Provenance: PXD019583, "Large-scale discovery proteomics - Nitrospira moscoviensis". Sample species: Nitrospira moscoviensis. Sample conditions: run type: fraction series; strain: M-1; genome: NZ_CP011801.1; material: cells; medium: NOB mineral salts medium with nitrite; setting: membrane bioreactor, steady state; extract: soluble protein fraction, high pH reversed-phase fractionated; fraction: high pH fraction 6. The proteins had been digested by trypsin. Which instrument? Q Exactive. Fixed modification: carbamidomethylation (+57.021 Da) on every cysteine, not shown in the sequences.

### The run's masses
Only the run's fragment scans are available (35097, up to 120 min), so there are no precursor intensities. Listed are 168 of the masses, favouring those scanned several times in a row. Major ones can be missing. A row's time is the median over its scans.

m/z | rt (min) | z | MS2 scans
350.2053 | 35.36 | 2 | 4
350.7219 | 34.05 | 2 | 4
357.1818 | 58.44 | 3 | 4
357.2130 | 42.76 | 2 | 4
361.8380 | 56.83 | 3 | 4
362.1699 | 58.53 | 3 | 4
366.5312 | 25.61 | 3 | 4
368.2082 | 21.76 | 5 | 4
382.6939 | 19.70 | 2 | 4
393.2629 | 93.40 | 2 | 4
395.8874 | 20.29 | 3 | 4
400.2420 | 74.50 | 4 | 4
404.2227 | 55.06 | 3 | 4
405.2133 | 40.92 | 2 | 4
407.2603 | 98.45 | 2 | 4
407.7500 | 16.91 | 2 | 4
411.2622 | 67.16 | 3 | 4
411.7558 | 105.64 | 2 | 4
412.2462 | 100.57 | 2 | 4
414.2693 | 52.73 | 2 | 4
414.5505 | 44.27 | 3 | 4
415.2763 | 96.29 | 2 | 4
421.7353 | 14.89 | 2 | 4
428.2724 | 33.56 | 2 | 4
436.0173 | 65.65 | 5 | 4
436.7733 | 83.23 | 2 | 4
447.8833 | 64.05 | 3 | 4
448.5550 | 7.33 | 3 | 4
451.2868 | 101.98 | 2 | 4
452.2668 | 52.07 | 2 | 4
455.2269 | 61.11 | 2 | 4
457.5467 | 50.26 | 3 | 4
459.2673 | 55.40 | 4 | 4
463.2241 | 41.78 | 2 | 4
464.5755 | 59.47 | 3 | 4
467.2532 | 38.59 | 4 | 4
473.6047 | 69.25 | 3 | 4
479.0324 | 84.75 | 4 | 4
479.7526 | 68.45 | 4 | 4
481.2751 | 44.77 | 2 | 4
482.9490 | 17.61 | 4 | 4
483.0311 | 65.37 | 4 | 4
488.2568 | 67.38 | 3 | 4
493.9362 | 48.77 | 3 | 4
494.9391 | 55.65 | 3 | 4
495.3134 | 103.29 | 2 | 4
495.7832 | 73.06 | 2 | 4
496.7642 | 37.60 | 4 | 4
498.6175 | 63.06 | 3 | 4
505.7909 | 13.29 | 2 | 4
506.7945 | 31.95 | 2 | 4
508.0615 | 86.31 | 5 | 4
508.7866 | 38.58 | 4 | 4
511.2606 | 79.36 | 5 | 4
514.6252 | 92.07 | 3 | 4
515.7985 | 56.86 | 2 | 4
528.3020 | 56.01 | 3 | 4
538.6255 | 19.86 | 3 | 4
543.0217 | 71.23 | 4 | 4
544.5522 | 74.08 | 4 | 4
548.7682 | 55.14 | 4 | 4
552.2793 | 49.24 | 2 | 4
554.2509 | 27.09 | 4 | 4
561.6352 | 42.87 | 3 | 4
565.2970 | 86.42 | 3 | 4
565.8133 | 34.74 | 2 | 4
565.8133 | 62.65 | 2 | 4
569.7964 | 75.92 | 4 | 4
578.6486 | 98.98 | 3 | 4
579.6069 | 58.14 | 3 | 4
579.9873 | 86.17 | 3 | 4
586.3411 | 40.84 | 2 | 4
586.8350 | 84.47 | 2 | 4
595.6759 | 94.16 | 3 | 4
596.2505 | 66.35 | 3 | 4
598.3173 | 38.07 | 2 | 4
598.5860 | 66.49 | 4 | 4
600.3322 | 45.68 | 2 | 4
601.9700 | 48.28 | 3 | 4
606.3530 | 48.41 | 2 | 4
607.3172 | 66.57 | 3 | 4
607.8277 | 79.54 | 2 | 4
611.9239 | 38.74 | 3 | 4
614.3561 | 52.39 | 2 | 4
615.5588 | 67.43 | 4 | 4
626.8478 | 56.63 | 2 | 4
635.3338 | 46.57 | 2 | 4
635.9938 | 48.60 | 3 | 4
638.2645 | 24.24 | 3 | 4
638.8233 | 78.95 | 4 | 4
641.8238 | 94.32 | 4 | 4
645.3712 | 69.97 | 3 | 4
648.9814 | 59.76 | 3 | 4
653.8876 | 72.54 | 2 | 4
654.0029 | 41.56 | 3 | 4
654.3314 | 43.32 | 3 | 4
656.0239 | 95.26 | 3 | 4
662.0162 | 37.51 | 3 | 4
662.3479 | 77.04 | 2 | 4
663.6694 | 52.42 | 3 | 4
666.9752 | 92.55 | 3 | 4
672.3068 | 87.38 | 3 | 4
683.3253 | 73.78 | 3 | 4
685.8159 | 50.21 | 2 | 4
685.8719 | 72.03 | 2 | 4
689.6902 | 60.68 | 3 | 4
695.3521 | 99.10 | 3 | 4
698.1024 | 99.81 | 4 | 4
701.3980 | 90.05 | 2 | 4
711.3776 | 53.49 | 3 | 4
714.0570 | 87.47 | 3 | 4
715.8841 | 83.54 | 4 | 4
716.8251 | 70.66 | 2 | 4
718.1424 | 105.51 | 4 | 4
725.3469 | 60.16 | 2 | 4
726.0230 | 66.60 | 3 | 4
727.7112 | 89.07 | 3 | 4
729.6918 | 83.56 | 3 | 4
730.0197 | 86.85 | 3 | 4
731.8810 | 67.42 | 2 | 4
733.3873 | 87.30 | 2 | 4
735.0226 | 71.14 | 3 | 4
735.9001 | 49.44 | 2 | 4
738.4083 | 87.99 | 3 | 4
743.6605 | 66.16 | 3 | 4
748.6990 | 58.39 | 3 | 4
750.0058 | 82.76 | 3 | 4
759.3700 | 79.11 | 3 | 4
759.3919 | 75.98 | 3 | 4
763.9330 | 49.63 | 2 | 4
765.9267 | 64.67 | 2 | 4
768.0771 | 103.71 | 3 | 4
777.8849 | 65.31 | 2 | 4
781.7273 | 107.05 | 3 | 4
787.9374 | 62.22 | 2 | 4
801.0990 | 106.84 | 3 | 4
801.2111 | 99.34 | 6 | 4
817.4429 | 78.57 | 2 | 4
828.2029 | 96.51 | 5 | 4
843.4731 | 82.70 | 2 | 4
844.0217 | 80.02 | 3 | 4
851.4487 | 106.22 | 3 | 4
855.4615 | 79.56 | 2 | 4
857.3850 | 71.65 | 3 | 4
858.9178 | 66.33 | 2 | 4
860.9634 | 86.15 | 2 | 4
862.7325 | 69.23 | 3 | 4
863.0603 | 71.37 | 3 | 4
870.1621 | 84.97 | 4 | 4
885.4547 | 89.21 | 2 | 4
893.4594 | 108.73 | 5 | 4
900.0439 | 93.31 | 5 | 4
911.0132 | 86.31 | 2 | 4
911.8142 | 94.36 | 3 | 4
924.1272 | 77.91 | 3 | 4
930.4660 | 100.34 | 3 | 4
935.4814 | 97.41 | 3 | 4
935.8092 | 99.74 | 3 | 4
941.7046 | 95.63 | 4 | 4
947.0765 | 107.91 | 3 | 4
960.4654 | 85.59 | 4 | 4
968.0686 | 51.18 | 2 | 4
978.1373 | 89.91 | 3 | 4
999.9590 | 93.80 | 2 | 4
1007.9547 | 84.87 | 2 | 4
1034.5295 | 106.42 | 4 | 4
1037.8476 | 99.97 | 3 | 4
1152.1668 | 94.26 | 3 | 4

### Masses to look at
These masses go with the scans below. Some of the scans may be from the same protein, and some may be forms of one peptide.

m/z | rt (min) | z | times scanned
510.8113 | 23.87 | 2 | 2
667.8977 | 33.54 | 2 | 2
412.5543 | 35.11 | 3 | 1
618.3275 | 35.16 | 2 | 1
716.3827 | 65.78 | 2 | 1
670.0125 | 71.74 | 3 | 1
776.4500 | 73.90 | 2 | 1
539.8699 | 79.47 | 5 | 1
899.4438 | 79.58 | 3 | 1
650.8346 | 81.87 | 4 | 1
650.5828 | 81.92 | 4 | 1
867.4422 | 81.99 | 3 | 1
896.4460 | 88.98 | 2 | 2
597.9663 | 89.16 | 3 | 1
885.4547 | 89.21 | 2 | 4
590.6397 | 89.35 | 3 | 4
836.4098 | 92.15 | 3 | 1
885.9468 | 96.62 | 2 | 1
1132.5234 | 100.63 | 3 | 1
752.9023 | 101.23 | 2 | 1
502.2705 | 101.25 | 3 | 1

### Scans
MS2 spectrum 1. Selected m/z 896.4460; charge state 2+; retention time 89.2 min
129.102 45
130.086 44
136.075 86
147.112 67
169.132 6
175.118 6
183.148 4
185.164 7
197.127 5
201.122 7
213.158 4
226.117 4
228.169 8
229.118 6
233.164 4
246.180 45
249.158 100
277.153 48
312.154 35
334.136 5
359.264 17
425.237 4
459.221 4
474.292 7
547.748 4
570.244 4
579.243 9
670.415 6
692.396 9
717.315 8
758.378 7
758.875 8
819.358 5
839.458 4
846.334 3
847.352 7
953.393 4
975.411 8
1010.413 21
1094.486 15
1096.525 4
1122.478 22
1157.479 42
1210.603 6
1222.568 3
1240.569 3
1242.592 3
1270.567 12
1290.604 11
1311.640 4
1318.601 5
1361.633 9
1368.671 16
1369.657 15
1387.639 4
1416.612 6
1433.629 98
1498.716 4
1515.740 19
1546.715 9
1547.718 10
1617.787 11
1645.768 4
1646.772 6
Fragment annotation: y1 = 147.112, y2 = 246.180, y3 = 359.264, y4 = 474.292, y6 = 670.415, y10 = 1210.603, y11 = 1311.640, y12 = 1368.671, y13 = 1515.740, y13^2 = 758.378, b2 = 277.153, b7 = 847.352, b8 = 975.411, b9 = 1122.478, b11 = 1318.601, b12 = 1433.629, b13 = 1546.715, b14 = 1645.768, y1-H2O = 129.102, y1-NH3 = 130.086, y2-H2O = 228.169, y13-NH3 = 1498.716, b12-NH3 = 1416.612, a2 = 249.158, a7 = 819.358, a9 = 1094.486, a11 = 1290.604, a14 = 1617.787, internal PV-CO = 169.132, internal IV-CO = 185.164, internal PV = 197.127, internal DI-CO = 201.122, internal IV = 213.158, internal DI = 229.118, internal PVD = 312.154, internal PVDI = 425.237, internal FPVD = 459.221, immonium Y = 136.075, y13^2 iso1 = 758.875, b13 iso1 = 1547.718, b14 iso1 = 1646.772
Candidates:
1) YLFGTNEQFPVDIVK + a sodium ion in place of a proton (+21.982 Da) (site open), 90%
Source protein: Putative Nitrite oxidoreductase, cytochrome c containing membrane subunit (NITMOv2_3640, A0A0K2GHE3)

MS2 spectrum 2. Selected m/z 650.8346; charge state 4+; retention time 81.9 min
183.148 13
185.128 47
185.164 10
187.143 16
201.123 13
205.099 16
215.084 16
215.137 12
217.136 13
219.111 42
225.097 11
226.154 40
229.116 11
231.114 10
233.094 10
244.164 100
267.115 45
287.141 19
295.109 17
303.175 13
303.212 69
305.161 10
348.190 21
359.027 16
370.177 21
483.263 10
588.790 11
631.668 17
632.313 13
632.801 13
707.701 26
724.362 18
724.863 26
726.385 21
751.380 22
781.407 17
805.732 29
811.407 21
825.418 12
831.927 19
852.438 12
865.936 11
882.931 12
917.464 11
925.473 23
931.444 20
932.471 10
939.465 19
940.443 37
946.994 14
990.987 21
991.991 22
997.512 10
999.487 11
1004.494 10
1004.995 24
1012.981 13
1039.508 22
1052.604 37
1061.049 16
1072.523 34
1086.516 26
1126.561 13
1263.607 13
Fragment annotation: y2 = 244.164, y16^2 = 946.994, y16^3 = 631.668, y18^2 = 1061.049, y18^3 = 707.701, y19^2 = 1126.561, y19^3 = 751.380, y20^3 = 805.732, b2 = 185.128, b3 = 348.190, y2-H2O = 226.154, y12-H2O^2 = 724.863
Candidates:
1) ALYMLDLAIEREPTRGESYFPK at M+1, 75%
Source protein: Uncharacterized protein (NITMOv2_3773, A0A0K2GH35), if the peptide is right

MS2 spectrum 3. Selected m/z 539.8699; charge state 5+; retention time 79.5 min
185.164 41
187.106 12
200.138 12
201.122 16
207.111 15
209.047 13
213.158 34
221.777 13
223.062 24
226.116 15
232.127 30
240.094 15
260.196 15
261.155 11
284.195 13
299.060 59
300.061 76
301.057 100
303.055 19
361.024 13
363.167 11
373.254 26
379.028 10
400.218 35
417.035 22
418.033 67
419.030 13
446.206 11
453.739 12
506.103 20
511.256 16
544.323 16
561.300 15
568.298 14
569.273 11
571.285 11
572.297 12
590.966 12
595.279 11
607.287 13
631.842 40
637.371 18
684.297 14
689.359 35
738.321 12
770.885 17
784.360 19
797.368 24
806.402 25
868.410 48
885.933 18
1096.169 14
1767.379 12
Fragment annotation: y3 = 373.254, y7^2 = 453.739, y8^2 = 511.256, y10^2 = 631.842, y11^2 = 689.359, y12^2 = 770.885, y13^2 = 806.402, b11-NH3^2 = 569.273
Candidates:
1) NADLHFNLGTAYDKLDRFDDVVR at M+1, 90%
Source protein: Uncharacterized protein (NITMOv2_3773, A0A0K2GH35)

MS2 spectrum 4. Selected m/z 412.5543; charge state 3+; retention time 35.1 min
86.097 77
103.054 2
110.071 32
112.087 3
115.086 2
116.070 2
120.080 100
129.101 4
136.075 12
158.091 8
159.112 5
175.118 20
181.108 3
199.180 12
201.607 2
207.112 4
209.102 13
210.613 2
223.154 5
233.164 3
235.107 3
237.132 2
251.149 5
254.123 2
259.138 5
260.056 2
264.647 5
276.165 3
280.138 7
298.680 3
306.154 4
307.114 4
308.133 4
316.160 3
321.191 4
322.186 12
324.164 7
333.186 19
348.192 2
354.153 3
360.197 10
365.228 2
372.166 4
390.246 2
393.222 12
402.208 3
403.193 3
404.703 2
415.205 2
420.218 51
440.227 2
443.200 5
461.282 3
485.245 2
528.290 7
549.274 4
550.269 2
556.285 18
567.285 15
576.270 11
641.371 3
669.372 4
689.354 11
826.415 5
Fragment annotation: y1 = 175.118, y2 = 276.165, y3 = 333.186, y4 = 420.218, y4^2 = 210.613, y5 = 567.285, b3 = 322.186, b4 = 393.222, b5 = 556.285, b6 = 669.372, y1-NH3 = 158.091, y2-NH3 = 259.138, y3-NH3 = 316.160, y4-H2O = 402.208, y4-NH3 = 403.193, y4-H2O^2 = 201.607, y5-H2O = 549.274, a4 = 365.228, a5 = 528.290, a6 = 641.371, internal AH-CO = 181.108, internal AY-CO = 207.112, internal AH = 209.102, internal AY = 235.107, internal AHA = 280.138, internal AYL = 348.192, internal HAY = 372.166, internal AHAY = 443.200, internal HAYL = 485.245, immonium L/I = 86.097, immonium H = 110.071, immonium R-NH3 = 112.087, immonium F = 120.080, immonium Y = 136.075
Candidates:
1) IAHAYLFSGTR, 99%
Source protein: DNA polymerase III subunit gamma/tau (dnaX, A0A0K2G706)

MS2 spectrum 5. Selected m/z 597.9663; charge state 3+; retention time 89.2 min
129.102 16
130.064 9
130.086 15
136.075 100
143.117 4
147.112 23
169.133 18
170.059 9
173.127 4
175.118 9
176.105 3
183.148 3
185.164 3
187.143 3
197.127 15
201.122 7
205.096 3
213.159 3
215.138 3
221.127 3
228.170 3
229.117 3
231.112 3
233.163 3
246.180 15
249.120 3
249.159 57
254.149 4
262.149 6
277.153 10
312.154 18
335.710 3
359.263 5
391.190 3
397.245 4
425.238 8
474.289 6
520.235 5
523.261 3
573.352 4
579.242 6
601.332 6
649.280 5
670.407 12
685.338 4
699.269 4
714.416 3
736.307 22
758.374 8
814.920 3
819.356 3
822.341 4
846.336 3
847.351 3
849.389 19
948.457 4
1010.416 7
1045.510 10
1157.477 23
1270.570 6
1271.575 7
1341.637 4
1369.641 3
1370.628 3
Same neutral mass as scan 1, at another charge and at about the same time. Shared peaks include that scan's b2, b7, y1, y2, y3, y4, y6 and y13^2.
Fragment annotation: y1 = 147.112, y2 = 246.180, y3 = 359.263, y4 = 474.289, y5 = 573.352, y6 = 670.407, y6^2 = 335.710, y13^2 = 758.374, y14^2 = 814.920, b2 = 277.153, b7 = 847.351, y1-H2O = 129.102, y1-NH3 = 130.086, y2-H2O = 228.170, a2 = 249.159, a7 = 819.356, internal PV-CO = 169.133, internal IV-CO = 185.164, internal PV = 197.127, internal DI-CO = 201.122, internal FG = 205.096, internal IV = 213.159, internal DI = 229.117, internal PVD = 312.154, internal PVDI = 425.238, immonium Y = 136.075
Candidates:
1) YLFGTNEQFPVDIVK with a sodium ion in place of a proton (+21.982 Da) (unlocalised), 90%
Source protein: Putative Nitrite oxidoreductase, cytochrome c containing membrane subunit (NITMOv2_3640, A0A0K2GHE3)

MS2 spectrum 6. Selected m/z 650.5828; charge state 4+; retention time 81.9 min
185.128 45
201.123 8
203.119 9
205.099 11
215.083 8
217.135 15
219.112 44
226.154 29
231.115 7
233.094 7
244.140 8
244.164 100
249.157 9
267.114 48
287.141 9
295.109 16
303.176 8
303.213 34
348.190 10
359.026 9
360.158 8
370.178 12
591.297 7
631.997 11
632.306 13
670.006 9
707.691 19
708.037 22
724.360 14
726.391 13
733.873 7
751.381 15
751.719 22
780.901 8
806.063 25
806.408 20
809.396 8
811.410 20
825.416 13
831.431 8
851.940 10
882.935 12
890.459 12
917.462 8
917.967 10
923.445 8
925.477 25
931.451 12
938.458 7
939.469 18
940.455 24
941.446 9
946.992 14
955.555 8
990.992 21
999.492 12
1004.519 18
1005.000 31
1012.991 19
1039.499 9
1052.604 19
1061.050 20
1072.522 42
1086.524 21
Fragment annotation: y2 = 244.164, y10^2 = 591.297, y12^2 = 733.873, y16^2 = 946.992, y17^3 = 670.006, y18^2 = 1061.050, y19^3 = 751.381, b2 = 185.128, b3 = 348.190, y2-H2O = 226.154, internal MLD = 360.158, y19^3 iso1 = 751.719
Candidates:
1) ALYMLDLAIEREPTRGESYFPK, 90%
Source protein: Uncharacterized protein (NITMOv2_3773, A0A0K2GH35)

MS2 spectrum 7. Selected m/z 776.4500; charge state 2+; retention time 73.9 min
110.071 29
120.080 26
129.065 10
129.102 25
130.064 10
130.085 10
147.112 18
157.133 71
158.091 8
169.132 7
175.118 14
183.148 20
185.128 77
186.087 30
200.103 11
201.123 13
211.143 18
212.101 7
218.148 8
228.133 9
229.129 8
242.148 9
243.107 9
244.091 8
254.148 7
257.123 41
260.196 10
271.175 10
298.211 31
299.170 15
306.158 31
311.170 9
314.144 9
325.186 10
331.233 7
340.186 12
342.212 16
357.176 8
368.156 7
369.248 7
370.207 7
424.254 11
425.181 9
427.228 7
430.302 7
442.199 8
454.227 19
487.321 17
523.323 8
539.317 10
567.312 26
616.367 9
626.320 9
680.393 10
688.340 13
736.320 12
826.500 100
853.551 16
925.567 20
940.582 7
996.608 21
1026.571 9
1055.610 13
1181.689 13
Fragment annotation: y1 = 147.112, y2 = 218.148, y3 = 331.233, y4 = 430.302, y9 = 853.551, y10 = 940.582, y11 = 1055.610, b2 = 185.128, b3 = 298.211, b4 = 369.248, y1-H2O = 129.102, y1-NH3 = 130.085, y2-NH3 = 201.123, a2 = 157.133, internal PAALA = 424.254, internal PAALAV = 523.323
Candidates:
1) AILAQDSPAALAVLAK, 90%
Source protein: DNA polymerase III subunit gamma/tau (dnaX, A0A0K2G706)
Likely interfering peptide: ALGGAGQAVPIENLLK (2+), giving b3 = 242.148, y2 = 260.196, b4 = 299.170, b5 = 370.207, b6 = 427.228, y4 = 487.321, y5 = 616.367, b8 = 626.320, y7 = 826.500, y8 = 925.567, y9 = 996.608, y11 = 1181.689

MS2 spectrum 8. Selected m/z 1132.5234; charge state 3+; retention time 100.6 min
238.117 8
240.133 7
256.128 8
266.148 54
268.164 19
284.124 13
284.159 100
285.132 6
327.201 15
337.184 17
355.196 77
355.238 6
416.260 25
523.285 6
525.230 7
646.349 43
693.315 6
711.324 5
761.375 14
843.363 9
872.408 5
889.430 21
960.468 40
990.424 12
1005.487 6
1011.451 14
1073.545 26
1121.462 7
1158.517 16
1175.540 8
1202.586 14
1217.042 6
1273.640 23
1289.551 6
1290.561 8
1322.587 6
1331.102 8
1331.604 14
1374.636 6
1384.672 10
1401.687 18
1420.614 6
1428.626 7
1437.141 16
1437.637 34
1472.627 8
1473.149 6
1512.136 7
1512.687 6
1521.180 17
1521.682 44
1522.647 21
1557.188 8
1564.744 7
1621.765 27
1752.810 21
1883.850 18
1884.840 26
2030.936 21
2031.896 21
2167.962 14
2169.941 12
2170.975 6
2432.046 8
Fragment annotation: y4 = 416.260, y6 = 646.349, y7 = 761.375, y8 = 889.430, y9 = 960.468, y10 = 1073.545, y11 = 1202.586, y12 = 1273.640, y13 = 1401.687, y14 = 1564.744, y15 = 1621.765, y16 = 1752.810, y17 = 1883.850, y18 = 2030.936, y19 = 2167.962, y24^2 = 1331.102, y26^2 = 1437.141, y28^2 = 1521.180, b3 = 284.159, b4 = 355.196, b6 = 523.285, b15 = 1512.687, y8-NH3 = 872.408, y13-NH3 = 1384.672, y24-NH3^2 = 1322.587, y26-NH3^2 = 1428.626, b3-H2O = 266.148, b4-H2O = 337.184, a4 = 327.201, internal APA = 240.133, internal PVA = 268.164, internal APD = 284.124, internal HF = 285.132, y24^2 iso1 = 1331.604, y26^2 iso1 = 1437.637, y28^2 iso1 = 1521.682, y17 iso1 = 1884.840
Candidates:
1) SPVAPAPDASATYHFMMGYQAELAQDTEGALR, 99%
Source protein: Uncharacterized protein (NITMOv2_3773, A0A0K2GH35)

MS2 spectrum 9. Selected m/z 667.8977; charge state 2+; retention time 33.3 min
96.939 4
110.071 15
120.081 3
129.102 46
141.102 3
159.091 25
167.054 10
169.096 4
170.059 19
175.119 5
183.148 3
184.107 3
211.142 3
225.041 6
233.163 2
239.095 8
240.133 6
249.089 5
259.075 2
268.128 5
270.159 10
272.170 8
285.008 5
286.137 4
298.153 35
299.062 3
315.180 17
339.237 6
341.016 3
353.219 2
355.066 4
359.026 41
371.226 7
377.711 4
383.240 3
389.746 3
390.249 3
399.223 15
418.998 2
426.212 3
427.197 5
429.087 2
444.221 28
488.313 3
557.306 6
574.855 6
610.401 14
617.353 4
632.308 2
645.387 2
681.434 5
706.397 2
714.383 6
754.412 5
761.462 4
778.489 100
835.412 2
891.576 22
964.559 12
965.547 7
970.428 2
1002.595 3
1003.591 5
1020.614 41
Fragment annotation: y1 = 175.119, y2 = 272.170, y5 = 610.401, y6 = 681.434, y7 = 778.489, y7^2 = 389.746, y8 = 891.576, y9 = 1020.614, y10^2 = 574.855, b2 = 315.180, b3 = 444.221, b4 = 557.306, y3-NH3 = 383.240, y7-NH3 = 761.462, y9-H2O = 1002.595, y9-NH3 = 1003.591, b2-NH3 = 298.153, b3-H2O = 426.212, b3-NH3 = 427.197, internal PA-CO = 141.102, internal PA = 169.096, internal LP-CO = 183.148, internal LP = 211.142, internal PIK = 339.237, internal KEL-H2O = 353.219, internal KEL = 371.226, immonium W = 159.091
Candidates:
1) WKELPAPIKPR, 99%
Source protein: Putative Nitrite oxidoreductase, cytochrome c containing membrane subunit (NITMOv2_3640, A0A0K2GHE3)

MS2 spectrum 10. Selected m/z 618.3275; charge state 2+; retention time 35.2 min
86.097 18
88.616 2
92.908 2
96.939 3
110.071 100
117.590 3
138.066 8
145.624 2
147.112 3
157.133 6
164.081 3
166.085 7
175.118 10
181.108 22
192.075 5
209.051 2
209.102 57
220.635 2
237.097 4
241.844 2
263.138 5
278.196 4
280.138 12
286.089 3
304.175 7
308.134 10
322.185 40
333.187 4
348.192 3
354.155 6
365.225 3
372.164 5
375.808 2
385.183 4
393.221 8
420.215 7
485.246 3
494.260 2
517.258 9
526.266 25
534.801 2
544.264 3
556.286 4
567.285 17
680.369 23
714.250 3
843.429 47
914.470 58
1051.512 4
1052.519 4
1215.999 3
Same neutral mass as scan 4, in a different charge state and at about the same time. Recurring here: that scan's b3, b4, b5, y1, y3, y4 and y5.
Fragment annotation: y1 = 175.118, y3 = 333.187, y4 = 420.215, y5 = 567.285, y6 = 680.369, y7 = 843.429, y8 = 914.470, y9 = 1051.512, y9^2 = 526.266, b3 = 322.185, b4 = 393.221, b5 = 556.286, y9-H2O^2 = 517.258, b3-H2O = 304.175, a2 = 157.133, a4 = 365.225, internal AH-CO = 181.108, internal AH = 209.102, internal AHA = 280.138, internal AYL = 348.192, internal HAY = 372.164, internal HAYL = 485.246, immonium L/I = 86.097, immonium H = 110.071, y9 iso1 = 1052.519
Candidates:
1) IAHAYLFSGTR, 99%
Source protein: DNA polymerase III subunit gamma/tau (dnaX, A0A0K2G706)

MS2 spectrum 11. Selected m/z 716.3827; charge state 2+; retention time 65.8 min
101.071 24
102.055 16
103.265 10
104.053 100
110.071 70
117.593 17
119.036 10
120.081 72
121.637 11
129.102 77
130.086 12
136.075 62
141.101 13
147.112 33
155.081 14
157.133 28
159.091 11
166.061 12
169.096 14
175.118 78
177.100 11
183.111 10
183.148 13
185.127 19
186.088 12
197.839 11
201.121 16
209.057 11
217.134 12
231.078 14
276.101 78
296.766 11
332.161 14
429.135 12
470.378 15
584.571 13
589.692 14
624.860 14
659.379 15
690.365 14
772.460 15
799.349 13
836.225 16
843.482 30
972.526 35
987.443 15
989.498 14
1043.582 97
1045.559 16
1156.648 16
Fragment annotation: y1 = 175.118, y5 = 659.379, y6 = 772.460, y9 = 1043.582, y10 = 1156.648, b3 = 276.101, immonium E = 102.055, immonium M = 104.053
Candidates:
1) SGMLAEALNEIKR, 90%
Source protein: Uncharacterized protein (NITMOv2_3773, A0A0K2GH35)

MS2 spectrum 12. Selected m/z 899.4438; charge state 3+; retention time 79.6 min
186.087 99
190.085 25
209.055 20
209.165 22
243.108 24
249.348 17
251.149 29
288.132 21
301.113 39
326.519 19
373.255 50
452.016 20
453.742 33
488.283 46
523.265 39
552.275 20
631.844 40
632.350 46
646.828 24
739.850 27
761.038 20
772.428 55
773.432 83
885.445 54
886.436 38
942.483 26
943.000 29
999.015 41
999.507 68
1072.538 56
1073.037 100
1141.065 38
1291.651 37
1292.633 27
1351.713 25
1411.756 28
Fragment annotation: y3 = 373.255, y4 = 488.283, y7^2 = 453.742, y10^2 = 631.844, y15^2 = 885.445, y17^2 = 999.015, y18^2 = 1072.538, y19^2 = 1141.065, b2 = 186.087, b3 = 301.113, y10^2 iso1 = 632.350, y18^2 iso1 = 1073.037
Candidates:
1) NADLHFNLGTAYDKLDRFDDVVR at M+2, 90%
Source protein: Uncharacterized protein (NITMOv2_3773, A0A0K2GH35)

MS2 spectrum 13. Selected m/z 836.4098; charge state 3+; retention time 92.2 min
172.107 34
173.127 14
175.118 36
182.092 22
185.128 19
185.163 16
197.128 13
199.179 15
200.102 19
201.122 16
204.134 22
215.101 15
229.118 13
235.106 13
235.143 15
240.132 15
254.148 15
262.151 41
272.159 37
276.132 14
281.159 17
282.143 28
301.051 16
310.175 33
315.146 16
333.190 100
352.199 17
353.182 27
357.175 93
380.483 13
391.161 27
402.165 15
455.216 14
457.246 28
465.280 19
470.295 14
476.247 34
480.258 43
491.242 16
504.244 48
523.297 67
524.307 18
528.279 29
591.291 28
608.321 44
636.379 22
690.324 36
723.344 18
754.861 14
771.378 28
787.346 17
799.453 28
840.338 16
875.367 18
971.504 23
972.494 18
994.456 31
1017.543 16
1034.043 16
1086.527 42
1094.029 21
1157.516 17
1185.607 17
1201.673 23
Fragment annotation: y2 = 310.175, y3 = 457.246, y4 = 528.279, y6 = 771.378, y8 = 971.504, y9 = 1086.527, y10 = 1185.607, b2 = 200.102, b2-H2O = 182.092, b3-H2O = 281.159, b3-NH3 = 282.143, b4-H2O = 352.199, b4-NH3 = 353.182, b5-H2O = 465.280, a2 = 172.107, internal GWA = 315.146
Candidates:
1) QAVALKPDN[Deamidated]GYYVDSLGWAFYK at M+1, 90%
Source protein: Uncharacterized protein (NITMOv2_3773, A0A0K2GH35)

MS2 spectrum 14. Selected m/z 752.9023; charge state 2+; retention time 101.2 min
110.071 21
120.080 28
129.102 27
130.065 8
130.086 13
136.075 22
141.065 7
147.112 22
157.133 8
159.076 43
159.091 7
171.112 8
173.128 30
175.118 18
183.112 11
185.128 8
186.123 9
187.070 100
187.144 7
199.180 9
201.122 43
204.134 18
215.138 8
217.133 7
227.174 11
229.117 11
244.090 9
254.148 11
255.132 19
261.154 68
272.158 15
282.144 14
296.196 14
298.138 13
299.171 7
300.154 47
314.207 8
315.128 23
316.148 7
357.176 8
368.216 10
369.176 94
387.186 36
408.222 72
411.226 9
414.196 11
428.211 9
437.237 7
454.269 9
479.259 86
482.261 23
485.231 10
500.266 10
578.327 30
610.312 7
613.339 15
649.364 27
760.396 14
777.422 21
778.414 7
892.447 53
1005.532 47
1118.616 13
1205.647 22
Fragment annotation: y1 = 147.112, y2 = 204.134, y3 = 261.154, y4 = 408.222, y5 = 479.259, y6 = 578.327, y7 = 649.364, y8 = 777.422, y9 = 892.447, y10 = 1005.532, y11 = 1118.616, y12 = 1205.647, b2 = 187.070, b3 = 300.154, b4 = 387.186, b5 = 500.266, y1-H2O = 129.102, y1-NH3 = 130.086, y2-H2O = 186.123, y8-NH3 = 760.396, b3-H2O = 282.144, b4-H2O = 369.176, b5-H2O = 482.261, a2 = 159.076, a3 = 272.158, internal AL-CO = 157.133, internal AV = 171.112, internal LS-CO = 173.128, internal LS-H2O = 183.112, internal AL = 185.128, internal LL-CO = 199.180, internal LS = 201.122, internal LL = 227.174, internal LD = 229.117, internal DQ = 244.090, internal LSL-H2O = 296.196, internal QAV = 299.171, internal LSL = 314.207, internal DQA = 315.128, internal LDQ = 357.176, internal DQAV = 414.196, internal LDQA = 428.211, immonium F = 120.080
Candidates:
1) DALSLLDQAVAFGGK, 99%
Source protein: DNA polymerase III subunit gamma/tau (dnaX, A0A0K2G706)

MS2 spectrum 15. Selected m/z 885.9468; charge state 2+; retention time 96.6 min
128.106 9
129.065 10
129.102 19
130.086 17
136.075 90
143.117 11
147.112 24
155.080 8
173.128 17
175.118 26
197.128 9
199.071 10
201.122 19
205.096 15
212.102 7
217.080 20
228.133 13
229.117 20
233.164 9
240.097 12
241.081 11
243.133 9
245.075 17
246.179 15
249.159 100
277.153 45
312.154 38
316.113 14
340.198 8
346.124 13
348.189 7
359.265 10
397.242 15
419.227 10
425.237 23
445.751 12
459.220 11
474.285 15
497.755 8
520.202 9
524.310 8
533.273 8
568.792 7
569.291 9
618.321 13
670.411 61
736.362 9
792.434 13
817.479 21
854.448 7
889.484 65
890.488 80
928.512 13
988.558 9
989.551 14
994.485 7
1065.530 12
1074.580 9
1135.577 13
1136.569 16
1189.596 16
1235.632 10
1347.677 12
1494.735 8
Against scan 5, the neutral mass is about 21.00 Da lighter. The peaks in common include scan 5's b2, y1, y2, y3, y4 and y6.
Fragment annotation: y1 = 147.112, y2 = 246.179, y3 = 359.265, y4 = 474.285, y6 = 670.411, y7 = 817.479, y9 = 1074.580, y10 = 1189.596, y12 = 1347.677, y13 = 1494.735, b2 = 277.153, y1-H2O = 129.102, y1-NH3 = 130.086, y8-NH3 = 928.512, a2 = 249.159, internal PVD = 312.154, internal TN[Deamidated]E = 346.124, internal LFGT = 419.227, internal PVDI = 425.237, internal FPVD = 459.220, internal N[Deamidated]EQF = 520.202, immonium Y = 136.075
Candidates:
1) YLFGTN[Deamidated]EQFPVDIVK, 99%
Source protein: Putative Nitrite oxidoreductase, cytochrome c containing membrane subunit (NITMOv2_3640, A0A0K2GHE3)

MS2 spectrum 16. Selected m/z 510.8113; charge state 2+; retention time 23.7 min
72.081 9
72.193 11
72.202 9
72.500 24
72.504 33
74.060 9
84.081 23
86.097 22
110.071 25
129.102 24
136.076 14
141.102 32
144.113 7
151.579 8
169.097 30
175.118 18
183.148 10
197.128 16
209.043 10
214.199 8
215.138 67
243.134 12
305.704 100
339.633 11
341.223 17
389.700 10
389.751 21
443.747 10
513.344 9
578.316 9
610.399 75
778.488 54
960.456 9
Relative to scan 9, the neutral mass is about 314.17 Da lighter. The peaks in common include scan 9's y1, y5, y7 and y7^2. Shifted by that mass: scan 9's b4 to 243.134 (b2 here).
Fragment annotation: y1 = 175.118, y4 = 513.344, y5 = 610.399, y5^2 = 305.704, y6^2 = 341.223, y7 = 778.488, y7^2 = 389.751, b2 = 243.134, a2 = 215.138, internal PA-CO = 141.102, internal PA = 169.097, immonium K-NH3 = 84.081, immonium L/I = 86.097
Candidates:
1) ELPAPIKPR, 99%
Source protein: Putative Nitrite oxidoreductase, cytochrome c containing membrane subunit (NITMOv2_3640, A0A0K2GHE3)

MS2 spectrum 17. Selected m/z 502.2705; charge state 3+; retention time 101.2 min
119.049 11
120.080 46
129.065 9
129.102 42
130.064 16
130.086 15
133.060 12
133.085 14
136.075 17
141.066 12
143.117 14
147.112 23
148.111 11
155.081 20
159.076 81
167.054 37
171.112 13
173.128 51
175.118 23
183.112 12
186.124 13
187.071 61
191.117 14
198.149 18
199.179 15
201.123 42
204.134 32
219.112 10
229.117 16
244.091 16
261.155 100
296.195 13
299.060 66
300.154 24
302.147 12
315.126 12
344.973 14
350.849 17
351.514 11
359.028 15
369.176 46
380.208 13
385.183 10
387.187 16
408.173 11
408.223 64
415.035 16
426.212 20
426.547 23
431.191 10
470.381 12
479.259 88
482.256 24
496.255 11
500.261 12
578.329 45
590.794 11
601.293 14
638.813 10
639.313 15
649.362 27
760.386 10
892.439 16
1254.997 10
The same neutral mass as scan 14, in a different charge state and at about the same time. Shared peaks include scan 14's b4, y1, y2, y3, y4, y5, y6 and y7.
Fragment annotation: y1 = 147.112, y2 = 204.134, y3 = 261.155, y4 = 408.223, y5 = 479.259, y6 = 578.329, y7 = 649.362, b2 = 187.071, b3 = 300.154, b4 = 387.187, y1-H2O = 129.102, y1-NH3 = 130.086, y2-H2O = 186.124, b4-H2O = 369.176, b5-H2O = 482.256, a2 = 159.076, internal AV-CO = 143.117, internal AV = 171.112, internal LS-CO = 173.128, internal LS-H2O = 183.112, internal AF-CO = 191.117, internal LS = 201.123, internal AF = 219.112, internal LD = 229.117, internal DQ = 244.091, internal DQA = 315.126, immonium F = 120.080
Candidates:
1) DALSLLDQAVAFGGK, 99%
Source protein: DNA polymerase III subunit gamma/tau (dnaX, A0A0K2G706)

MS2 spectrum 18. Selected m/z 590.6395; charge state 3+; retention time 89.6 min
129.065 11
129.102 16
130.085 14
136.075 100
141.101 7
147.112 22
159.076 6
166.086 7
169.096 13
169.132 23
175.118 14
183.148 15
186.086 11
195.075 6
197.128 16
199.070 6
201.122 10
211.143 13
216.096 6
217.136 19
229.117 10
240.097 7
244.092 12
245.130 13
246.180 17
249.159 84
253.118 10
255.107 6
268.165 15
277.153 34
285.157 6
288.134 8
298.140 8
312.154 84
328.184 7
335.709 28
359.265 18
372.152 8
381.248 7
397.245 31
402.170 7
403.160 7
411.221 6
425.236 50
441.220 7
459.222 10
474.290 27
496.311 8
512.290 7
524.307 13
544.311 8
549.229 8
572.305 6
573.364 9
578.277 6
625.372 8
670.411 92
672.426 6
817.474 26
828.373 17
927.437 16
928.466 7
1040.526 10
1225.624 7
Relative to scan 15, this peptide measures about 0.98 Da lighter. Recurring here: that scan's b2, y1, y2, y3, y4, y6 and y7.
Fragment annotation: y1 = 147.112, y2 = 246.180, y3 = 359.265, y4 = 474.290, y5 = 573.364, y6 = 670.411, y6^2 = 335.709, y7 = 817.474, b2 = 277.153, y1-H2O = 129.102, y1-NH3 = 130.085, a2 = 249.159, internal GT = 159.076, internal PV-CO = 169.132, internal PV = 197.128, internal DI-CO = 201.122, internal TN = 216.096, internal DI = 229.117, internal NE = 244.092, internal FP = 245.130, internal PVD = 312.154, internal VDI = 328.184, internal NEQ = 372.152, internal PVDI = 425.236, internal FPVD = 459.222, internal PVDIV = 524.307, immonium Y = 136.075
Candidates:
1) YLFGTNEQFPVDIVK, 99%
Source protein: Putative Nitrite oxidoreductase, cytochrome c containing membrane subunit (NITMOv2_3640, A0A0K2GHE3)

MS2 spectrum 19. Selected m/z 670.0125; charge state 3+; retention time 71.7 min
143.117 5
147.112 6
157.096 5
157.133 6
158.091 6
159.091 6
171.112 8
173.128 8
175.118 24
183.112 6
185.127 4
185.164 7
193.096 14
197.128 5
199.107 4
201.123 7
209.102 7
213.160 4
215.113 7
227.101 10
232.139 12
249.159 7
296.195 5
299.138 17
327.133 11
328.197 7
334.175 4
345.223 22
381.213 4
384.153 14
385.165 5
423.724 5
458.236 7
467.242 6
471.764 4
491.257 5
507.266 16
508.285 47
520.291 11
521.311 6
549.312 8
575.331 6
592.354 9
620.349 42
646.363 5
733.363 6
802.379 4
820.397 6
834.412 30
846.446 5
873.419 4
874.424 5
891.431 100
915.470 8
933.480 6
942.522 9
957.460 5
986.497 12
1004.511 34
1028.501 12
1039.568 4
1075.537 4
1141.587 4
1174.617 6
Fragment annotation: y1 = 175.118, y2 = 232.139, y3 = 345.223, y4 = 508.285, y6 = 834.412, y7 = 891.431, b2 = 171.112, b5 = 549.312, b6 = 620.349, b8 = 846.446, b8^2 = 423.724, b9 = 933.480, b9^2 = 467.242, b10 = 1004.511, b12 = 1174.617, y1-NH3 = 158.091, y2-NH3 = 215.113, y3-NH3 = 328.197, y4-NH3 = 491.257, b9-H2O = 915.470, b9-H2O^2 = 458.236, b10-H2O = 986.497, a2 = 143.117, a6 = 592.354, internal AL-CO = 157.133, internal AL = 185.127, internal PE-CO = 199.107, internal HA = 209.102, internal PE = 227.101, internal YY-CO = 299.138, internal YY = 327.133, internal LGY = 334.175, internal GYY = 384.153
Candidates:
1) LGLQHAPESALGYYYLGR, 99%
Source protein: Uncharacterized protein (NITMOv2_3773, A0A0K2GH35)

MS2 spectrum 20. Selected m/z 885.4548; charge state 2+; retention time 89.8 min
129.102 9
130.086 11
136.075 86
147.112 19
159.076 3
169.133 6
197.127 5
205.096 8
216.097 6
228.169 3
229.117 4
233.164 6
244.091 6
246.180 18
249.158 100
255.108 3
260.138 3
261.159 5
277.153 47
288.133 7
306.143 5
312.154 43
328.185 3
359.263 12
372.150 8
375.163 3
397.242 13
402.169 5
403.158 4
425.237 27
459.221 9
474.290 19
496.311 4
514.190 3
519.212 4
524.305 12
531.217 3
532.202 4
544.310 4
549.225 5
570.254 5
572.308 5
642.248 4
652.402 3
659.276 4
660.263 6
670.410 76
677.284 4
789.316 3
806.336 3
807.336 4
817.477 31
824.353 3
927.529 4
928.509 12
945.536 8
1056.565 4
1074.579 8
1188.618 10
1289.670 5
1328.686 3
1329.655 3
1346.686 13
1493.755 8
The same neutral mass as scan 18, in a different charge state and at about the same time. Shared peaks include that scan's b2, y1, y2, y3, y4, y6 and y7.
Fragment annotation: y1 = 147.112, y2 = 246.180, y3 = 359.263, y4 = 474.290, y6 = 670.410, y7 = 817.477, y8 = 945.536, y9 = 1074.579, y10 = 1188.618, y11 = 1289.670, y12 = 1346.686, y13 = 1493.755, b2 = 277.153, y1-H2O = 129.102, y1-NH3 = 130.086, y2-H2O = 228.169, y6-H2O = 652.402, y8-H2O = 927.529, y8-NH3 = 928.509, y9-H2O = 1056.565, y12-H2O = 1328.686, y12-NH3 = 1329.655, a2 = 249.158, internal GT = 159.076, internal PV-CO = 169.133, internal PV = 197.127, internal FG = 205.096, internal TN = 216.097, internal DI = 229.117, internal LF-CO = 233.164, internal NE = 244.091, internal LF = 261.159, internal FGT-H2O = 288.133, internal FGT = 306.143, internal PVD = 312.154, internal VDI = 328.185, internal NEQ = 372.150, internal PVDI = 425.237, internal FPVD = 459.221, internal PVDIV = 524.305, immonium Y = 136.075
Candidates:
1) YLFGTNEQFPVDIVK, 99%
Source protein: Putative Nitrite oxidoreductase, cytochrome c containing membrane subunit (NITMOv2_3640, A0A0K2GHE3)

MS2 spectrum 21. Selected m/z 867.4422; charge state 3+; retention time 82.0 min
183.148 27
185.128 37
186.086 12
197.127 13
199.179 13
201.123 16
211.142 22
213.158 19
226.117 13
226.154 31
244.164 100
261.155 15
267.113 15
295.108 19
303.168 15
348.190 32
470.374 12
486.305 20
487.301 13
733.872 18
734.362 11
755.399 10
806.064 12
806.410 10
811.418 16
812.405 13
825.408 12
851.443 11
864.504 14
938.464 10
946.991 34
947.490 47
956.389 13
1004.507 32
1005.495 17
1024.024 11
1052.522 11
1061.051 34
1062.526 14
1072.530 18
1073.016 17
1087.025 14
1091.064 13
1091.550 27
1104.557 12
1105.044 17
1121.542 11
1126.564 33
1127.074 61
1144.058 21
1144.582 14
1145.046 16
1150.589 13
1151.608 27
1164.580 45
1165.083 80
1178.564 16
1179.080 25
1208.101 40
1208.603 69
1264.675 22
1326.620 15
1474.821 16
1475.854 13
Fragment annotation: y2 = 244.164, y12^2 = 733.872, y16^2 = 946.991, y17^2 = 1004.507, y18^2 = 1061.051, y19^2 = 1126.564, y20^2 = 1208.101, b2 = 185.128, b3 = 348.190, b19^2 = 1105.044, y2-H2O = 226.154, y18-NH3^2 = 1052.522, y16^2 iso1 = 947.490, y19^2 iso1 = 1127.074, y20^2 iso1 = 1208.603
Candidates:
1) ALYMLDLAIEREPTRGESYFPK at M+1, 90%
Source protein: Uncharacterized protein (NITMOv2_3773, A0A0K2GH35)

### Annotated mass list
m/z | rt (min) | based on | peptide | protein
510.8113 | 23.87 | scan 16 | ELPAPIKPR | Putative Nitrite oxidoreductase, cytochrome c containing membrane subunit (A0A0K2GHE3)
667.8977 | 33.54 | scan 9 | WKELPAPIKPR | Putative Nitrite oxidoreductase, cytochrome c containing membrane subunit (A0A0K2GHE3)
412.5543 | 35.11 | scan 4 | IAHAYLFSGTR | dnaX
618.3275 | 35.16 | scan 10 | IAHAYLFSGTR | dnaX
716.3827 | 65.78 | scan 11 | SGMLAEALNEIKR | Uncharacterized protein (A0A0K2GH35)
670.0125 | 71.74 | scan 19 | LGLQHAPESALGYYYLGR | Uncharacterized protein (A0A0K2GH35)
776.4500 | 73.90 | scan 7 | AILAQDSPAALAVLAK | dnaX
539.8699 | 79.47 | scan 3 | NADLHFNLGTAYDKLDRFDDVVR at M+1 | Uncharacterized protein (A0A0K2GH35)
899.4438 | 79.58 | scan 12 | NADLHFNLGTAYDKLDRFDDVVR at M+2 | Uncharacterized protein (A0A0K2GH35)
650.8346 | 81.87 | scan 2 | ALYMLDLAIEREPTRGESYFPK at M+1 (uncertain) | Uncharacterized protein (A0A0K2GH35), if the peptide is right
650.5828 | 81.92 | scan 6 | ALYMLDLAIEREPTRGESYFPK | Uncharacterized protein (A0A0K2GH35)
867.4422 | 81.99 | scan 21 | ALYMLDLAIEREPTRGESYFPK at M+1 | Uncharacterized protein (A0A0K2GH35)
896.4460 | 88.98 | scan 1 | YLFGTNEQFPVDIVK with a sodium ion in place of a proton (+21.982 Da); the site is not settled | Putative Nitrite oxidoreductase, cytochrome c containing membrane subunit (A0A0K2GHE3)
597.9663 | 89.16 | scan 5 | YLFGTNEQFPVDIVK, carrying a sodium ion in place of a proton (+21.982 Da) at an undetermined site | Putative Nitrite oxidoreductase, cytochrome c containing membrane subunit (A0A0K2GHE3)
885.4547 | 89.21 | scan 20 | YLFGTNEQFPVDIVK | Putative Nitrite oxidoreductase, cytochrome c containing membrane subunit (A0A0K2GHE3)
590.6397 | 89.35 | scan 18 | YLFGTNEQFPVDIVK | Putative Nitrite oxidoreductase, cytochrome c containing membrane subunit (A0A0K2GHE3)
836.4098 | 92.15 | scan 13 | QAVALKPDN[Deamidated]GYYVDSLGWAFYK at M+1 | Uncharacterized protein (A0A0K2GH35)
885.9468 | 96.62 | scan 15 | YLFGTN[Deamidated]EQFPVDIVK | Putative Nitrite oxidoreductase, cytochrome c containing membrane subunit (A0A0K2GHE3)
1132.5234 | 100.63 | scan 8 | SPVAPAPDASATYHFMMGYQAELAQDTEGALR | Uncharacterized protein (A0A0K2GH35)
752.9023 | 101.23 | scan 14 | DALSLLDQAVAFGGK | dnaX
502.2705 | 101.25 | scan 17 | DALSLLDQAVAFGGK | dnaX

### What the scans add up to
- Scans 1, 5, 9, 15, 16, 18 and 20: 3 peptides of Putative Nitrite oxidoreductase, cytochrome c containing membrane subunit (NITMOv2_3640, A0A0K2GHE3). These scans cover residues 430-455 of its 591 residues.
- Scans 3, 6, 8, 11, 12, 13, 19 and 21: 6 peptides of Uncharacterized protein (NITMOv2_3773, A0A0K2GH35). These scans cover residues 32-63, 129-150, 169-186, 416-438 and 477-511 of its 592 residues. Scan 2 may belong here too.
- Scans 4, 7, 10, 14 and 17: 3 peptides of DNA polymerase III subunit gamma/tau (dnaX, A0A0K2G706). These scans cover residues 37-47, 216-230 and 255-270 of its 592 residues.